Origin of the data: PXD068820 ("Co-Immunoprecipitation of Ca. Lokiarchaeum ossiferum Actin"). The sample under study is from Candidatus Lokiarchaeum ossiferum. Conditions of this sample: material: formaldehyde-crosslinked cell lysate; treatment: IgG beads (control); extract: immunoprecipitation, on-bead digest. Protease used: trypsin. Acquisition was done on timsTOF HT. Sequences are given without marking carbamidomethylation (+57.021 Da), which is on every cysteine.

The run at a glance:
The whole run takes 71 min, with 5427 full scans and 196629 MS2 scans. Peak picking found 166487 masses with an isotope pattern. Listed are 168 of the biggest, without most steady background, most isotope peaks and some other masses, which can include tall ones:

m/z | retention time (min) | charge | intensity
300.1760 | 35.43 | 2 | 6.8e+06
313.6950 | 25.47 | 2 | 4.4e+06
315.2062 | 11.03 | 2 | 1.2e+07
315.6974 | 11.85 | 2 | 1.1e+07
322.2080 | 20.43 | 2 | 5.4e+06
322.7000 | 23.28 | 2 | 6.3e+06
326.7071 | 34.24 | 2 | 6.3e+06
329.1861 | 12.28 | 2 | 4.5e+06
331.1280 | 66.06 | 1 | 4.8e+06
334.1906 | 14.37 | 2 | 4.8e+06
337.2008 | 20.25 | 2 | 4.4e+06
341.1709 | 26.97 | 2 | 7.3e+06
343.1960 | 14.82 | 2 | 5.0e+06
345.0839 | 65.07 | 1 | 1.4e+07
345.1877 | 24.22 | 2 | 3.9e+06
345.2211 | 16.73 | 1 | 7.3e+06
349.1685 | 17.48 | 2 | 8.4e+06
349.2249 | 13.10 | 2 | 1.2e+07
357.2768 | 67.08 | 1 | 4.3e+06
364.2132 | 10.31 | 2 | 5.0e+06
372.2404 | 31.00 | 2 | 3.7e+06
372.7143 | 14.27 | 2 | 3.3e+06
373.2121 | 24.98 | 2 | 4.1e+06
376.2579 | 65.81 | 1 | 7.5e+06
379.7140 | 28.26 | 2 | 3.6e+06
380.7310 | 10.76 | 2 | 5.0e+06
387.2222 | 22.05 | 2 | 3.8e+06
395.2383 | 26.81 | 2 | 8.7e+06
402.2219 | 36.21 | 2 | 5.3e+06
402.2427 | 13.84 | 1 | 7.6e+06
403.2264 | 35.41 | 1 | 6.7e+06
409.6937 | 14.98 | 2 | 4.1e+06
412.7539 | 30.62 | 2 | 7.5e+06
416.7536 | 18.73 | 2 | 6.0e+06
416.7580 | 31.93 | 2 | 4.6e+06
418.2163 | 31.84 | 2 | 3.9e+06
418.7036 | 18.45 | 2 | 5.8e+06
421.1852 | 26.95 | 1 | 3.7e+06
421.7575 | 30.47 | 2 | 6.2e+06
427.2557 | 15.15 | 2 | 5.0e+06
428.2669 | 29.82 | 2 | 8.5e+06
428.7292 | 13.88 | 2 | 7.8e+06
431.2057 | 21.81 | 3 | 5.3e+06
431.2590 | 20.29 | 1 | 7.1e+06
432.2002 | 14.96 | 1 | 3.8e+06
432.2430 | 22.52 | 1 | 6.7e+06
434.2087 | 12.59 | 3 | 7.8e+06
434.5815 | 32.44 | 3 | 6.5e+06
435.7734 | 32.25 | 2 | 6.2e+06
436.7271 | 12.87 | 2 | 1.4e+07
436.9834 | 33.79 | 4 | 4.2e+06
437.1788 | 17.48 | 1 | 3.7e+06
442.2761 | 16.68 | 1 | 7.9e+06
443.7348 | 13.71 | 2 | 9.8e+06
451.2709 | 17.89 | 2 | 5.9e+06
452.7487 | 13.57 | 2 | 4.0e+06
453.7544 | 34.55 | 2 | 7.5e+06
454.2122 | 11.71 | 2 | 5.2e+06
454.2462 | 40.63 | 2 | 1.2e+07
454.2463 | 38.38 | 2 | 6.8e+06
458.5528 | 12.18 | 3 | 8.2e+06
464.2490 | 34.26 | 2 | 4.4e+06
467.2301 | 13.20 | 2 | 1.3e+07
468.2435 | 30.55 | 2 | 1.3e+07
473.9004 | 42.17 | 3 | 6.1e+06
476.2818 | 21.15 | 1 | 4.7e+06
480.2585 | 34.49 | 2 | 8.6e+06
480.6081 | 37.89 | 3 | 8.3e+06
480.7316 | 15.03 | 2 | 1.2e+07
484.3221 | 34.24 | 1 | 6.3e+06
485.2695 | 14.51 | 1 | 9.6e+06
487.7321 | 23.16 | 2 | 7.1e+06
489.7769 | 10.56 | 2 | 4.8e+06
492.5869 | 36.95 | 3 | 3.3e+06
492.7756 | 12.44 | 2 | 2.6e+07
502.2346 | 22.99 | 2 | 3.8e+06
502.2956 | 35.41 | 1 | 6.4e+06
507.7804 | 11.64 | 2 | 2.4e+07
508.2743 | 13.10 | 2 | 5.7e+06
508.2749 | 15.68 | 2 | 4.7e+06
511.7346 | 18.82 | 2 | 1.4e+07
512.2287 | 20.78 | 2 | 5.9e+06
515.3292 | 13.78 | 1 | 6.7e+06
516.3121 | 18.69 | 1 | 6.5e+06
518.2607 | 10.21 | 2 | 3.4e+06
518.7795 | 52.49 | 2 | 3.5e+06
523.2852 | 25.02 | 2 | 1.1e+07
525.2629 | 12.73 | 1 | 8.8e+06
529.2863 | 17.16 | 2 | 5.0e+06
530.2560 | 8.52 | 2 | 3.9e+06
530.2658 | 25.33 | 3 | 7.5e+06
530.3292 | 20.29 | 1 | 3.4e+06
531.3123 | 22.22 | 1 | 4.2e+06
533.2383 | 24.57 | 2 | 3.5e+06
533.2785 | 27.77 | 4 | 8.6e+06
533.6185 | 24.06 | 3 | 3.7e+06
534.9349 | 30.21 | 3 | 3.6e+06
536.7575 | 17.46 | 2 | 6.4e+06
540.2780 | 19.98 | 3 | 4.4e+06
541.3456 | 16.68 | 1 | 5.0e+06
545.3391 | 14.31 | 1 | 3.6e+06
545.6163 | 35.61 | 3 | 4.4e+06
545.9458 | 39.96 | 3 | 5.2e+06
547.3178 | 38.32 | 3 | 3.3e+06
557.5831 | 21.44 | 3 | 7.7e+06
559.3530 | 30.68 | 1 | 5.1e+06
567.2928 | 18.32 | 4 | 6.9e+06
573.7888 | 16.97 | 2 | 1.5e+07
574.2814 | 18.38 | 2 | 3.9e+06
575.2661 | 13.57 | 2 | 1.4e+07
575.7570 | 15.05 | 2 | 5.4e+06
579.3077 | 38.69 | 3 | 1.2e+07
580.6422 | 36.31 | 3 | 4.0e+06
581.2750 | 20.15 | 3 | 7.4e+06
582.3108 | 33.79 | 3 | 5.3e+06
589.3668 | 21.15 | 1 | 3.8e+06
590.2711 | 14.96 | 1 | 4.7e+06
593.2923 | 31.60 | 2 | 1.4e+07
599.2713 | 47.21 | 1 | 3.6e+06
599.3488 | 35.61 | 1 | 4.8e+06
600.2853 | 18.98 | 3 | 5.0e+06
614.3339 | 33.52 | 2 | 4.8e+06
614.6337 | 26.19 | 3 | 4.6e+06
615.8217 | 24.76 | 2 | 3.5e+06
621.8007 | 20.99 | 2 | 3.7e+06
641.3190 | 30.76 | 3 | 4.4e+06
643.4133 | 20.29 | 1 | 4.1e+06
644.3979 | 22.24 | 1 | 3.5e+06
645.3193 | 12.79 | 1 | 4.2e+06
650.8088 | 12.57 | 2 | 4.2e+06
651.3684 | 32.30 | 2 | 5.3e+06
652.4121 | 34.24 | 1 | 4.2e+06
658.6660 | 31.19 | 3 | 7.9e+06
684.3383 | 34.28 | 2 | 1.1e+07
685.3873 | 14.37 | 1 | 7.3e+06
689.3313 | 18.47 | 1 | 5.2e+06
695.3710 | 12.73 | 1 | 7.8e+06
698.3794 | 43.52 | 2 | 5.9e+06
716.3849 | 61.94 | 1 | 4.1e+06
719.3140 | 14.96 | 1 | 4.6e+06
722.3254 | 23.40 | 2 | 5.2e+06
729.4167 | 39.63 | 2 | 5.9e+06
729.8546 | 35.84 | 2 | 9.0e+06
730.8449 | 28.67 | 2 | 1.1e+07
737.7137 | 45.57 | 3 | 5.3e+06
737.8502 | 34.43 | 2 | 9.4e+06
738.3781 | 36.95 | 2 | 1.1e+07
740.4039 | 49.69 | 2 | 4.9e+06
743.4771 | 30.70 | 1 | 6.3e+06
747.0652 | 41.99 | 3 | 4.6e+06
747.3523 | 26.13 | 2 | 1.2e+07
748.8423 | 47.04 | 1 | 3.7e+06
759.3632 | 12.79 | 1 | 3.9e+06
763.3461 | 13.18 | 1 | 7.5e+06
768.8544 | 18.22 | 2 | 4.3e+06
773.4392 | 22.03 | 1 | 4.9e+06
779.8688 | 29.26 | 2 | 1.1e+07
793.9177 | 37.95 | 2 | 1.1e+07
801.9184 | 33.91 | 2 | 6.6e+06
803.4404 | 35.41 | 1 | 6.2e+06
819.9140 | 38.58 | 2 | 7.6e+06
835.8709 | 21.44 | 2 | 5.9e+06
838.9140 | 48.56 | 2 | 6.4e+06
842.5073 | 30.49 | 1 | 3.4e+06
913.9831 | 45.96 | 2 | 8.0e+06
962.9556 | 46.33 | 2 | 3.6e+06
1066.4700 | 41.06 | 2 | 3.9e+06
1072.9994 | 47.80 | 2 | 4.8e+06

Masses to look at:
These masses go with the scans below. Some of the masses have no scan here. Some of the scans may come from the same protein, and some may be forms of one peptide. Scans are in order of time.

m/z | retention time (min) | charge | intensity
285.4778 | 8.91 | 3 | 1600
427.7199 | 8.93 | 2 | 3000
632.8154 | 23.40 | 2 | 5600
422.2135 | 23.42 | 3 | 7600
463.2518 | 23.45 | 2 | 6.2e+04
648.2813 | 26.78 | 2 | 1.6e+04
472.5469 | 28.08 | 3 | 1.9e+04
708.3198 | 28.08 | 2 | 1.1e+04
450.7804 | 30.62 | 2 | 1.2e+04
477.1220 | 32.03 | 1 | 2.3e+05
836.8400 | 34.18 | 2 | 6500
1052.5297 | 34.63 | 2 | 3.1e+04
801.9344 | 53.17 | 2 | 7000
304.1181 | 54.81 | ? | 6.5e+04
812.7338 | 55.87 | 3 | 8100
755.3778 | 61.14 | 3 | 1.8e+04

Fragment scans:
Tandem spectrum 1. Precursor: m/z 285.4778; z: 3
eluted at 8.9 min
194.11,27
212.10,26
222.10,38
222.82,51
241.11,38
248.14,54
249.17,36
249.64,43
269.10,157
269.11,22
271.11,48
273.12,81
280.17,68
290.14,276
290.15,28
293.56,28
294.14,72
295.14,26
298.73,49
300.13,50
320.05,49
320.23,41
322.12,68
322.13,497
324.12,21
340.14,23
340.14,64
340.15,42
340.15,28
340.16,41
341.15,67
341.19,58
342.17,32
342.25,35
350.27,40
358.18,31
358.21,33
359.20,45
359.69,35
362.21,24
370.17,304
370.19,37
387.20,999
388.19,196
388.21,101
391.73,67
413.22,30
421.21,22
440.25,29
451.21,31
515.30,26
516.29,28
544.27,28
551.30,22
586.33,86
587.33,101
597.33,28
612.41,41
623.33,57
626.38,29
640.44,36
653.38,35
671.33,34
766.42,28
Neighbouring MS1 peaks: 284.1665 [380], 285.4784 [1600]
What it could be:
1. HMAKPDR (prob. 75%)
From: Ribonuclease PH (NEF87_002550, A0ABY6HS78), if the peptide is right
Assigned peaks: 194.11 [y_3^2+]; 241.11 [a_2]; 249.64 [y_4-NH3^2+]; 269.10 [b_2]; 273.12 [y_2-NH3]; 290.14 [y_2]; 322.13 [b_3-H2O]; 340.14 [b_3]; 370.17 [y_3-NH3]; 387.20 [y_3]; 451.21 [b_4-NH3]; 515.30 [y_4]; 586.33 [y_5]

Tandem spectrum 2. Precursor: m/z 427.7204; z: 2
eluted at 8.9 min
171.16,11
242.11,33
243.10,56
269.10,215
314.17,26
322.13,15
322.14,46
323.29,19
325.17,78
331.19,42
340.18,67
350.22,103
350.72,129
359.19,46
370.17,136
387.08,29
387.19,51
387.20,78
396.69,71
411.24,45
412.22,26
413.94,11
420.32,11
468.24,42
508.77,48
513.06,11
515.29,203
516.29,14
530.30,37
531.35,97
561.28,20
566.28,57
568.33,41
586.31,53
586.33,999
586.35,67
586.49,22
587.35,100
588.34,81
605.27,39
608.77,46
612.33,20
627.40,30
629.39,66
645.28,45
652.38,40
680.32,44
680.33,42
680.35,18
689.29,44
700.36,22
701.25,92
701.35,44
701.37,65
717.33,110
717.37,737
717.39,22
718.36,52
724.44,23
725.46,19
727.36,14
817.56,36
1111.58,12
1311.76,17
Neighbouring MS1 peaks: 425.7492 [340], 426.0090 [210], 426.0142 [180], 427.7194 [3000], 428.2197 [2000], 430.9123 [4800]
What it could be:
1. HMAKPDR (prob. 99%)
From: Ribonuclease PH (NEF87_002550, A0ABY6HS78)
Assigned peaks: 269.10 [b_2]; 322.14 [b_3-H2O]; 359.19 [y_6^2+]; 370.17 [y_3-NH3]; 387.20 [y_3]; 412.22 [int(AKPD)]; 468.24 [b_4]; 515.29 [y_4]; 568.33 [y_5-H2O]; 586.33 [y_5]; 680.32 [b_6]; 700.36 [y_6-NH3]; 717.37 [y_6]

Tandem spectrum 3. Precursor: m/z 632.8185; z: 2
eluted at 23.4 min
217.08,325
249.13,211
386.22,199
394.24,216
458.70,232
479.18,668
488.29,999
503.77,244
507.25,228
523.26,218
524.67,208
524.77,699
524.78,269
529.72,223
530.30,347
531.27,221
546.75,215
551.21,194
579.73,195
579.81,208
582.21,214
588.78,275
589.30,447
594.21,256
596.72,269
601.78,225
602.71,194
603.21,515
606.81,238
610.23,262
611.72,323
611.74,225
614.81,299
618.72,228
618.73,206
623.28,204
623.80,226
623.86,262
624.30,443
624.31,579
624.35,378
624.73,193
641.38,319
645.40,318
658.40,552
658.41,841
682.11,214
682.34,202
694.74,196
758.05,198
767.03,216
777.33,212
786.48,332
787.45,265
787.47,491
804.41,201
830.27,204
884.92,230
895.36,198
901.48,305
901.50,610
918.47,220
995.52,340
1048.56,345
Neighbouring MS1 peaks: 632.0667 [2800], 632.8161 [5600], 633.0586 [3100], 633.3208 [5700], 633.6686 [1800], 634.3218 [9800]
What it could be:
1. SEFDQGLGQRK (prob. 98%)
From: CoB--CoM heterodisulfide reductase iron-sulfur subunit A (NEF87_004621, A0ABY6HYB2)
Assigned peaks: 479.18 [b_4]; 488.29 [y_4]; 524.78 [y_9^2+]; 589.30 [y_10^2+]; 623.80 [prec-H2O^2+]; 624.30 [prec-NH3^2+]; 641.38 [y_6-NH3]; 658.40 [y_6]; 777.33 [b_7]; 901.48 [y_8]; 1048.56 [y_9]

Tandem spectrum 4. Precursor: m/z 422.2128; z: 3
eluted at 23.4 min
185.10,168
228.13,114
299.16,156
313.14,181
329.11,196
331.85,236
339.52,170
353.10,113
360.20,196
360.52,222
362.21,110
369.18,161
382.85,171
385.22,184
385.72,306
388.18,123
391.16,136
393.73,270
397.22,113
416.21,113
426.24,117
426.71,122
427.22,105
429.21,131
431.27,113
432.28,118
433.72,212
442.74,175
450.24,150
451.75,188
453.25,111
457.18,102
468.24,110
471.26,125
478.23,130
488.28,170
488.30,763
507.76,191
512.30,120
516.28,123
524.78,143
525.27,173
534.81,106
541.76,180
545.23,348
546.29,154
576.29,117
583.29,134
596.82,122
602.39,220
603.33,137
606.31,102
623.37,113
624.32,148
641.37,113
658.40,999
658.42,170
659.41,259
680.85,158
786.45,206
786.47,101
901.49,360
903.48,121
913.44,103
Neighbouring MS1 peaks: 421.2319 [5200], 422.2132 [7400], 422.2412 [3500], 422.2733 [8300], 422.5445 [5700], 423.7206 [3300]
Same neutral mass as scan 3, in a different charge state and at about the same time. Recurring here: scan 3's y_4, y_6, y_8 and y_9^2+.
What it could be:
1. SEFDQGLGQRK (prob. 99%)
From: CoB--CoM heterodisulfide reductase iron-sulfur subunit A (NEF87_004621, A0ABY6HYB2)
Assigned peaks: 391.16 [int(FDQ)]; 393.73 [y_7^2+]; 416.21 [prec-H2O^3+]; 431.27 [y_3]; 471.26 [y_4-NH3]; 488.30 [y_4]; 524.78 [y_9^2+]; 641.37 [y_6-NH3]; 658.40 [y_6]; 786.45 [y_7]; 901.49 [y_8]

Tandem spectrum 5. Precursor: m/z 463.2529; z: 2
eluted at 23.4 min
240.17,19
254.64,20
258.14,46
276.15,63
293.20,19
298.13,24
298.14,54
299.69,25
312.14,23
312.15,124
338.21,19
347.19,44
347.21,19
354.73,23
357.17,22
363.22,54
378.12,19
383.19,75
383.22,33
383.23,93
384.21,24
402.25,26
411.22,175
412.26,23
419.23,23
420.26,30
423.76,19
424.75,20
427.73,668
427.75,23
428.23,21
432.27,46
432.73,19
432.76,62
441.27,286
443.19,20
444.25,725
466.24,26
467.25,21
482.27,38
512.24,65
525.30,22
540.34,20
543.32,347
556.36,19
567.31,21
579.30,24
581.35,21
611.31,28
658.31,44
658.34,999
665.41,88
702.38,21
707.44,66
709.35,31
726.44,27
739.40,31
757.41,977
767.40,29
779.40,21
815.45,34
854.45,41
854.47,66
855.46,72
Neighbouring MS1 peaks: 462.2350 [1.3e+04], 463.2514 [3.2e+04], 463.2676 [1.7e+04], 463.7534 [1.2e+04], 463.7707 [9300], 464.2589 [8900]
What it could be:
1. APVDVPAEK (prob. 99%)
From: Ribonuclease PH (NEF87_002550, A0ABY6HS78)
Assigned peaks: 240.17 [a_3]; 276.15 [y_2]; 312.15 [int(PVD)]; 347.19 [y_3]; 383.19 [b_4]; 411.22 [int(PVDV)]; 427.73 [y_8^2+]; 444.25 [y_4]; 482.27 [b_5]; 525.30 [y_5-H2O]; 543.32 [y_5]; 579.30 [b_6]; 658.34 [y_6]; 739.40 [y_7-H2O]; 757.41 [y_7]; 779.40 [b_8]; 854.47 [y_8]

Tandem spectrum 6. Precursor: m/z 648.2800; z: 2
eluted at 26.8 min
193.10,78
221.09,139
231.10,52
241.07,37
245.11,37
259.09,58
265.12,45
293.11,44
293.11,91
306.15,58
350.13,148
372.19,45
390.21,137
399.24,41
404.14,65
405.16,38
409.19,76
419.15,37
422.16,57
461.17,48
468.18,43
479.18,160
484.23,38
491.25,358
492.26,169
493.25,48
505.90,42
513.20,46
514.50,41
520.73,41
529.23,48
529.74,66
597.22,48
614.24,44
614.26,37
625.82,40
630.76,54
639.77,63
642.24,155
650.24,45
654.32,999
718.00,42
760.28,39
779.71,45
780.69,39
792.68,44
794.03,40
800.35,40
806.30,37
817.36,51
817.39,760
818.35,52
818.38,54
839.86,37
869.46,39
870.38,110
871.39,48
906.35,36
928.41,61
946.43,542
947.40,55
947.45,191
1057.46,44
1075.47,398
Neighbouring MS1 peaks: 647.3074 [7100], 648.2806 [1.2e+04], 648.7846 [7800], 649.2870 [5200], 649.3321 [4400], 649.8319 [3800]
What it could be:
1. GYEEYYTQSR (prob. 99%)
From: CoB--CoM heterodisulfide reductase iron-sulfur subunit A (NEF87_004621, A0ABY6HYB2)
Assigned peaks: 193.10 [a_2]; 221.09 [b_2]; 265.12 [int(YT)]; 293.11 [int(YE)]; 350.13 [b_3]; 390.21 [y_3]; 409.19 [y_6^2+]; 422.16 [int(YEE)]; 461.17 [b_4-H2O]; 479.18 [b_4]; 491.25 [y_4]; 529.23 [y_8-H2O^2+]; 614.24 [a_5]; 639.77 [prec-NH3^2+]; 642.24 [b_5]; 654.32 [y_5]; 800.35 [y_6-NH3]; 817.39 [y_6]; 906.35 [b_7]; 928.41 [y_7-H2O]; 946.43 [y_7]; 1057.46 [y_8-H2O]; 1075.47 [y_8]

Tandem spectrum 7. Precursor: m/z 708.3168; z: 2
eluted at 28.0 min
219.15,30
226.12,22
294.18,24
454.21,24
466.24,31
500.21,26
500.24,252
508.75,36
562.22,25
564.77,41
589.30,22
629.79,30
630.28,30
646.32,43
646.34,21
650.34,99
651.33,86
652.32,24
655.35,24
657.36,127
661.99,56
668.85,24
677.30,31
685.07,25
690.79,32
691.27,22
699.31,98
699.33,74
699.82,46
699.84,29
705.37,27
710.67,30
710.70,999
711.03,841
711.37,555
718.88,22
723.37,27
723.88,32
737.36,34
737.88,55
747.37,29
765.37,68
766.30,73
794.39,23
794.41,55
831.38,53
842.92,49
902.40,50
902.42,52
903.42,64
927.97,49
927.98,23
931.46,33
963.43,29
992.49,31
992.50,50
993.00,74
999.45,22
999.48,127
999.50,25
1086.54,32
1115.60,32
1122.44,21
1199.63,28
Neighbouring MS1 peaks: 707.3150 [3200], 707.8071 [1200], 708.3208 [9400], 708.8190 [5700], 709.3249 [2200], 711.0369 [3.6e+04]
What it could be:
1. GTEEPHDPVCFK (prob. 99%)
From: Ribonuclease PH (NEF87_002550, A0ABY6HS78)
Assigned peaks: 294.18 [y_2]; 454.21 [y_3]; 500.24 [y_8^2+]; 564.77 [y_9^2+]; 650.34 [y_5]; 699.31 [prec-H2O^2+]; 765.37 [y_6]; 766.30 [b_7]; 902.42 [y_7]; 999.48 [y_8]; 1122.44 [b_10]

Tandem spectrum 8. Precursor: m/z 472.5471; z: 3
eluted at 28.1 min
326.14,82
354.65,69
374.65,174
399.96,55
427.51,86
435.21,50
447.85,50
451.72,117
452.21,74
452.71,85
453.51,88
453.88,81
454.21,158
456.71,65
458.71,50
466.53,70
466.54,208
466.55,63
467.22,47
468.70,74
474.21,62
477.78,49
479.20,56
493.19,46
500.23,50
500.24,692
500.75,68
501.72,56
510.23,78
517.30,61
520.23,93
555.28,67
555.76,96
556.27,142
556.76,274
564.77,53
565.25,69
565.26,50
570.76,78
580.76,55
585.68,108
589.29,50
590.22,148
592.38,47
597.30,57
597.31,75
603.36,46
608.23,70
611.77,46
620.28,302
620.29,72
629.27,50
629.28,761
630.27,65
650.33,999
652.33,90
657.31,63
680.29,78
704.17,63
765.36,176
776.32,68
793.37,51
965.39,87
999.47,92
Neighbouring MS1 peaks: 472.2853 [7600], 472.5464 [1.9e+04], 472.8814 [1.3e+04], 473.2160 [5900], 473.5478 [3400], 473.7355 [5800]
Same neutral mass as scan 7, in a different charge state and at about the same time. Recurring here: that scan's y_3, y_5, y_6, y_8 and y_8^2+.
What it could be:
1. GTEEPHDPVCFK (prob. 90%)
From: Ribonuclease PH (NEF87_002550, A0ABY6HS78)
Assigned peaks: 326.14 [b_6^2+]; 374.65 [b_7-H2O^2+]; 454.21 [y_3]; 466.54 [prec-H2O^3+]; 500.24 [y_8^2+]; 555.76 [y_9-H2O^2+]; 620.28 [y_10-H2O^2+]; 629.28 [y_10^2+]; 650.33 [y_5]; 765.36 [y_6]; 999.47 [y_8]

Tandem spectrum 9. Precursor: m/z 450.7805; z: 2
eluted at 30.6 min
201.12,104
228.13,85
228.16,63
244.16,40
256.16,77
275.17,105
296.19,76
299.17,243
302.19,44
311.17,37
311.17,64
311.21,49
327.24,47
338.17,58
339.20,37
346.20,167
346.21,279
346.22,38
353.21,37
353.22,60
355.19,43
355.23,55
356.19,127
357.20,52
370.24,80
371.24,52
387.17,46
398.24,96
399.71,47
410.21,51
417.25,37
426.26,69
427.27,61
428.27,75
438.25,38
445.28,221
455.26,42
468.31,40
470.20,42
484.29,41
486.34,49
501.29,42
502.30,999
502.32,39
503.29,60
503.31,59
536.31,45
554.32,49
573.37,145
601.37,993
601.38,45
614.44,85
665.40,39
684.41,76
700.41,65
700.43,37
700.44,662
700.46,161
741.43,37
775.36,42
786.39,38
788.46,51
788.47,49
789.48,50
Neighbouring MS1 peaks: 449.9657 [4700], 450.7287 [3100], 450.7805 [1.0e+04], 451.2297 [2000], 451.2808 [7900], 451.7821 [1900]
What it could be:
1. SLVVGVAAGK (prob. 99%)
From: Ribonuclease PH (NEF87_002550, A0ABY6HS78)
Assigned peaks: 201.12 [b_2]; 228.13 [int(GVA)]; 275.17 [y_3]; 299.17 [int(GVAA)]; 346.21 [y_4]; 445.28 [y_5]; 502.30 [y_6]; 601.37 [y_7]; 700.44 [y_8]

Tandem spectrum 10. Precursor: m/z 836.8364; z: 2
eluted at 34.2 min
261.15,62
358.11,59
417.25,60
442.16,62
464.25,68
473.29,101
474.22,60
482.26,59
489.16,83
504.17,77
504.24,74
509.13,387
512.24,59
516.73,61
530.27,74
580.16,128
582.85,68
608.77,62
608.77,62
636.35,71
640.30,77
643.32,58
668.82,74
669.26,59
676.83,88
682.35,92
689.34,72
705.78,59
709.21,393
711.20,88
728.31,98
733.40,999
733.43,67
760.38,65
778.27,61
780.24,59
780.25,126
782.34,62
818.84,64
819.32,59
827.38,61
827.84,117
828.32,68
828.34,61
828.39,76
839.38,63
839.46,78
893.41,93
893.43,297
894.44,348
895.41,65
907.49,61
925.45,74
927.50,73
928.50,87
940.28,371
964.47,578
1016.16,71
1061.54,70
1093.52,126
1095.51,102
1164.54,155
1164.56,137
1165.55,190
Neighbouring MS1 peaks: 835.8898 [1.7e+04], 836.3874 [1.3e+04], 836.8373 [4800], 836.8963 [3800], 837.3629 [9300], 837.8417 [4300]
What it could be:
1. CGMCAEACPYNAIR (prob. 99%)
From: CoB--CoM heterodisulfide reductase iron-sulfur subunit A (NEF87_004621, A0ABY6HYB2)
Assigned peaks: 473.29 [y_4]; 474.22 [y_8-NH3^2+]; 509.13 [b_4]; 580.16 [b_5]; 636.35 [y_5]; 709.21 [b_6]; 728.31 [y_12^2+]; 733.40 [y_6]; 780.24 [b_7]; 827.84 [prec-H2O^2+]; 828.32 [prec-NH3^2+]; 893.43 [y_7]; 940.28 [b_8]; 964.47 [y_8]; 1093.52 [y_9]; 1164.54 [y_10]

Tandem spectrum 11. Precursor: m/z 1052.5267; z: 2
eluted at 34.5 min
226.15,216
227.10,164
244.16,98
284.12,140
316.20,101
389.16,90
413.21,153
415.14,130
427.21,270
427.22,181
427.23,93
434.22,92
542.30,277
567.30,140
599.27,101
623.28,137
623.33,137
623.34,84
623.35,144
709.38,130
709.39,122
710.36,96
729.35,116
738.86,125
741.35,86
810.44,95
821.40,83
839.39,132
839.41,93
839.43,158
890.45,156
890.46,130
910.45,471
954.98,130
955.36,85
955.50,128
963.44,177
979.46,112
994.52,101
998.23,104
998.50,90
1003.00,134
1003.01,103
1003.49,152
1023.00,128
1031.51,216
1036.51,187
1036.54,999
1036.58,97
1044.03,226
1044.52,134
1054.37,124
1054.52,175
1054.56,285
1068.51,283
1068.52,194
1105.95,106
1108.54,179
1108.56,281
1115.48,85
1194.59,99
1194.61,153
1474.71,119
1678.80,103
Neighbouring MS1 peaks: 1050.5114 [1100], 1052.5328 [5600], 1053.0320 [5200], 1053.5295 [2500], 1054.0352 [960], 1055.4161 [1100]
What it could be:
1. VPETPVSEASAPETPAPEAPK (prob. 99%)
From: Ribonuclease PH (NEF87_002550, A0ABY6HS78)
Assigned peaks: 244.16 [y_2]; 413.21 [int(PVSE)]; 427.22 [b_4]; 623.34 [b_6]; 709.39 [y_7]; 710.36 [b_7]; 741.35 [y_15^2+]; 810.44 [y_8]; 821.40 [b_8-H2O]; 839.41 [b_8]; 839.43 [y_17^2+]; 910.45 [b_9]; 979.46 [b_10-H2O]; 1003.00 [y_20^2+]; 1036.54 [y_10]; 1044.03 [prec-NH3^2+]; 1068.52 [b_11]; 1194.59 [y_12]; 1474.71 [b_15-H2O]

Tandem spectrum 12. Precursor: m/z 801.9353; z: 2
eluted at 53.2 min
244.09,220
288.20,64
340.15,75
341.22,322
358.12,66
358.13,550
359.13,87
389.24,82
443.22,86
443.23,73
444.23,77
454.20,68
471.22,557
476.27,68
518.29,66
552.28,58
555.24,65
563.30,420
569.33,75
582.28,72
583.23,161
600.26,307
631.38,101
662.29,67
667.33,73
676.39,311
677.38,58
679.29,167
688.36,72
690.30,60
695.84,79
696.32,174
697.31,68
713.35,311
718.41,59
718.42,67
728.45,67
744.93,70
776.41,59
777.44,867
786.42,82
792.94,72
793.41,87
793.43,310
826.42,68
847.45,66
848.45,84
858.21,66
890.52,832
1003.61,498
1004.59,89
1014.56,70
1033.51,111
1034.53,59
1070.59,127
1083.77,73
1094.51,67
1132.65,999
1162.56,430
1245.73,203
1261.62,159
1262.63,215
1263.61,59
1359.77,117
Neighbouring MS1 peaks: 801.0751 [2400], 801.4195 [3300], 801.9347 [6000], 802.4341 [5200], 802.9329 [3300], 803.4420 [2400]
What it could be:
1. NENIELLTLSEVTK (prob. 99%)
From: CoB--CoM heterodisulfide reductase iron-sulfur subunit A (NEF87_004621, A0ABY6HYB2)
Assigned peaks: 244.09 [b_2]; 358.13 [b_3]; 443.23 [a_4]; 471.22 [b_4]; 476.27 [y_4]; 563.30 [y_5]; 583.23 [b_5-NH3]; 600.26 [b_5]; 676.39 [y_6]; 696.32 [b_6-NH3]; 713.35 [b_6]; 777.44 [y_7]; 793.43 [prec-NH3^2+]; 890.52 [y_8]; 1003.61 [y_9]; 1132.65 [y_10]; 1245.73 [y_11]; 1359.77 [y_12]

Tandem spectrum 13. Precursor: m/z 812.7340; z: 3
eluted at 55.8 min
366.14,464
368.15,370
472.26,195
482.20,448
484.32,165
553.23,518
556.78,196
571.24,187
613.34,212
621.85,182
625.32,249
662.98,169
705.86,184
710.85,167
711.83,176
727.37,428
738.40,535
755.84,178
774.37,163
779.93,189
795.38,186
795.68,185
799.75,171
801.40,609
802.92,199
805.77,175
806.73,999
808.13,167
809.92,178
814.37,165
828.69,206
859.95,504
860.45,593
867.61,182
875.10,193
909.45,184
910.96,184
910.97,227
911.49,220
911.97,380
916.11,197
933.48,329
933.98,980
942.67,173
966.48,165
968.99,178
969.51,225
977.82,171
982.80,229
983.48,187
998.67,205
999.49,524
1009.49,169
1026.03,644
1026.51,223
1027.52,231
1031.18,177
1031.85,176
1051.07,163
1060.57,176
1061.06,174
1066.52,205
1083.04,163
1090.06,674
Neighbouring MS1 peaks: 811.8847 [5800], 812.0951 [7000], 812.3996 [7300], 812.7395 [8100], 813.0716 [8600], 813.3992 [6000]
What it could be:
1. EQQNAFNEILHLPNLNEEQR (prob. 75%)
Assigned peaks: 368.15 [b_3-H2O]; 482.20 [b_4-H2O]; 553.23 [b_5-H2O]; 556.78 [y_9^2+]; 571.24 [b_5]; 625.32 [y_10^2+]; 710.85 [b_12-NH3^2+]; 738.40 [y_12^2+]; 802.92 [y_13^2+]; 806.73 [prec-H2O^3+]; 859.95 [y_14^2+]; 860.45 [y_14^2+ isotope]; 933.48 [y_15^2+]; 968.99 [y_16^2+]; 999.49 [y_8]; 1026.03 [y_17^2+]; 1090.06 [y_18^2+]

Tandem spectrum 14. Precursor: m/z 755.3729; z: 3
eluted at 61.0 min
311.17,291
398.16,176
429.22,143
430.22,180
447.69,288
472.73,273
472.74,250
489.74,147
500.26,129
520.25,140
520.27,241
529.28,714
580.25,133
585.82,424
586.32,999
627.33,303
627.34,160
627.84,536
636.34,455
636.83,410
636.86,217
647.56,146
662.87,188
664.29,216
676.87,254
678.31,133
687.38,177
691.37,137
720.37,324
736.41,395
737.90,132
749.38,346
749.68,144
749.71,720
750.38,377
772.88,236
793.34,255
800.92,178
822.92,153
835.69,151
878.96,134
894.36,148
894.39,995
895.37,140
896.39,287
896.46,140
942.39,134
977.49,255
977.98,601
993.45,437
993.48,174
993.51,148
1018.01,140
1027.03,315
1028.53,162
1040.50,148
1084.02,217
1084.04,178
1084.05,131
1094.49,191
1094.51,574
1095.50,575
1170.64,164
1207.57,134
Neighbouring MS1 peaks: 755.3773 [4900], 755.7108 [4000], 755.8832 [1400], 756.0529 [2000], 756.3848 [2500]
What it could be: unknown

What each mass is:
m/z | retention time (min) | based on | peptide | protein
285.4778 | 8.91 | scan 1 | HMAKPDR (uncertain) | Ribonuclease PH (A0ABY6HS78), if the peptide is right
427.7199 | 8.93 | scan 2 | HMAKPDR | Ribonuclease PH (A0ABY6HS78)
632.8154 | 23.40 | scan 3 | SEFDQGLGQRK | CoB--CoM heterodisulfide reductase iron-sulfur subunit A (A0ABY6HYB2)
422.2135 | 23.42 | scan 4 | SEFDQGLGQRK | CoB--CoM heterodisulfide reductase iron-sulfur subunit A (A0ABY6HYB2)
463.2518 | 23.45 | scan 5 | APVDVPAEK | Ribonuclease PH (A0ABY6HS78)
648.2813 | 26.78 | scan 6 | GYEEYYTQSR | CoB--CoM heterodisulfide reductase iron-sulfur subunit A (A0ABY6HYB2)
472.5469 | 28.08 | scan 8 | GTEEPHDPVCFK | Ribonuclease PH (A0ABY6HS78)
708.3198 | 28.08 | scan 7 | GTEEPHDPVCFK | Ribonuclease PH (A0ABY6HS78)
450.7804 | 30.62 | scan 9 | SLVVGVAAGK | Ribonuclease PH (A0ABY6HS78)
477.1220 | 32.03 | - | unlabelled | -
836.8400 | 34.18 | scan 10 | CGMCAEACPYNAIR | CoB--CoM heterodisulfide reductase iron-sulfur subunit A (A0ABY6HYB2)
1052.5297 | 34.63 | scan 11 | VPETPVSEASAPETPAPEAPK | Ribonuclease PH (A0ABY6HS78)
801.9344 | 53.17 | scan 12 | NENIELLTLSEVTK | CoB--CoM heterodisulfide reductase iron-sulfur subunit A (A0ABY6HYB2)
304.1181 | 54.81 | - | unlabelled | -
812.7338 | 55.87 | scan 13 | EQQNAFNEILHLPNLNEEQR (uncertain) | -
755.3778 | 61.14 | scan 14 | unlabelled | -

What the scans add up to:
- Scans 2, 5, 7, 8, 9 and 11: 5 peptides of Ribonuclease PH (NEF87_002550, A0ABY6HS78). These scans cover residues 6-17, 71-77, 162-171, 281-289 and 297-317 of its 322 residues. Scan 1 may belong here too.
- Scans 3, 4, 6, 10 and 12: 4 peptides of CoB--CoM heterodisulfide reductase iron-sulfur subunit A (NEF87_004621, A0ABY6HYB2). These scans cover residues 7-20, 59-69, 232-241 and 384-397 of its 454 residues.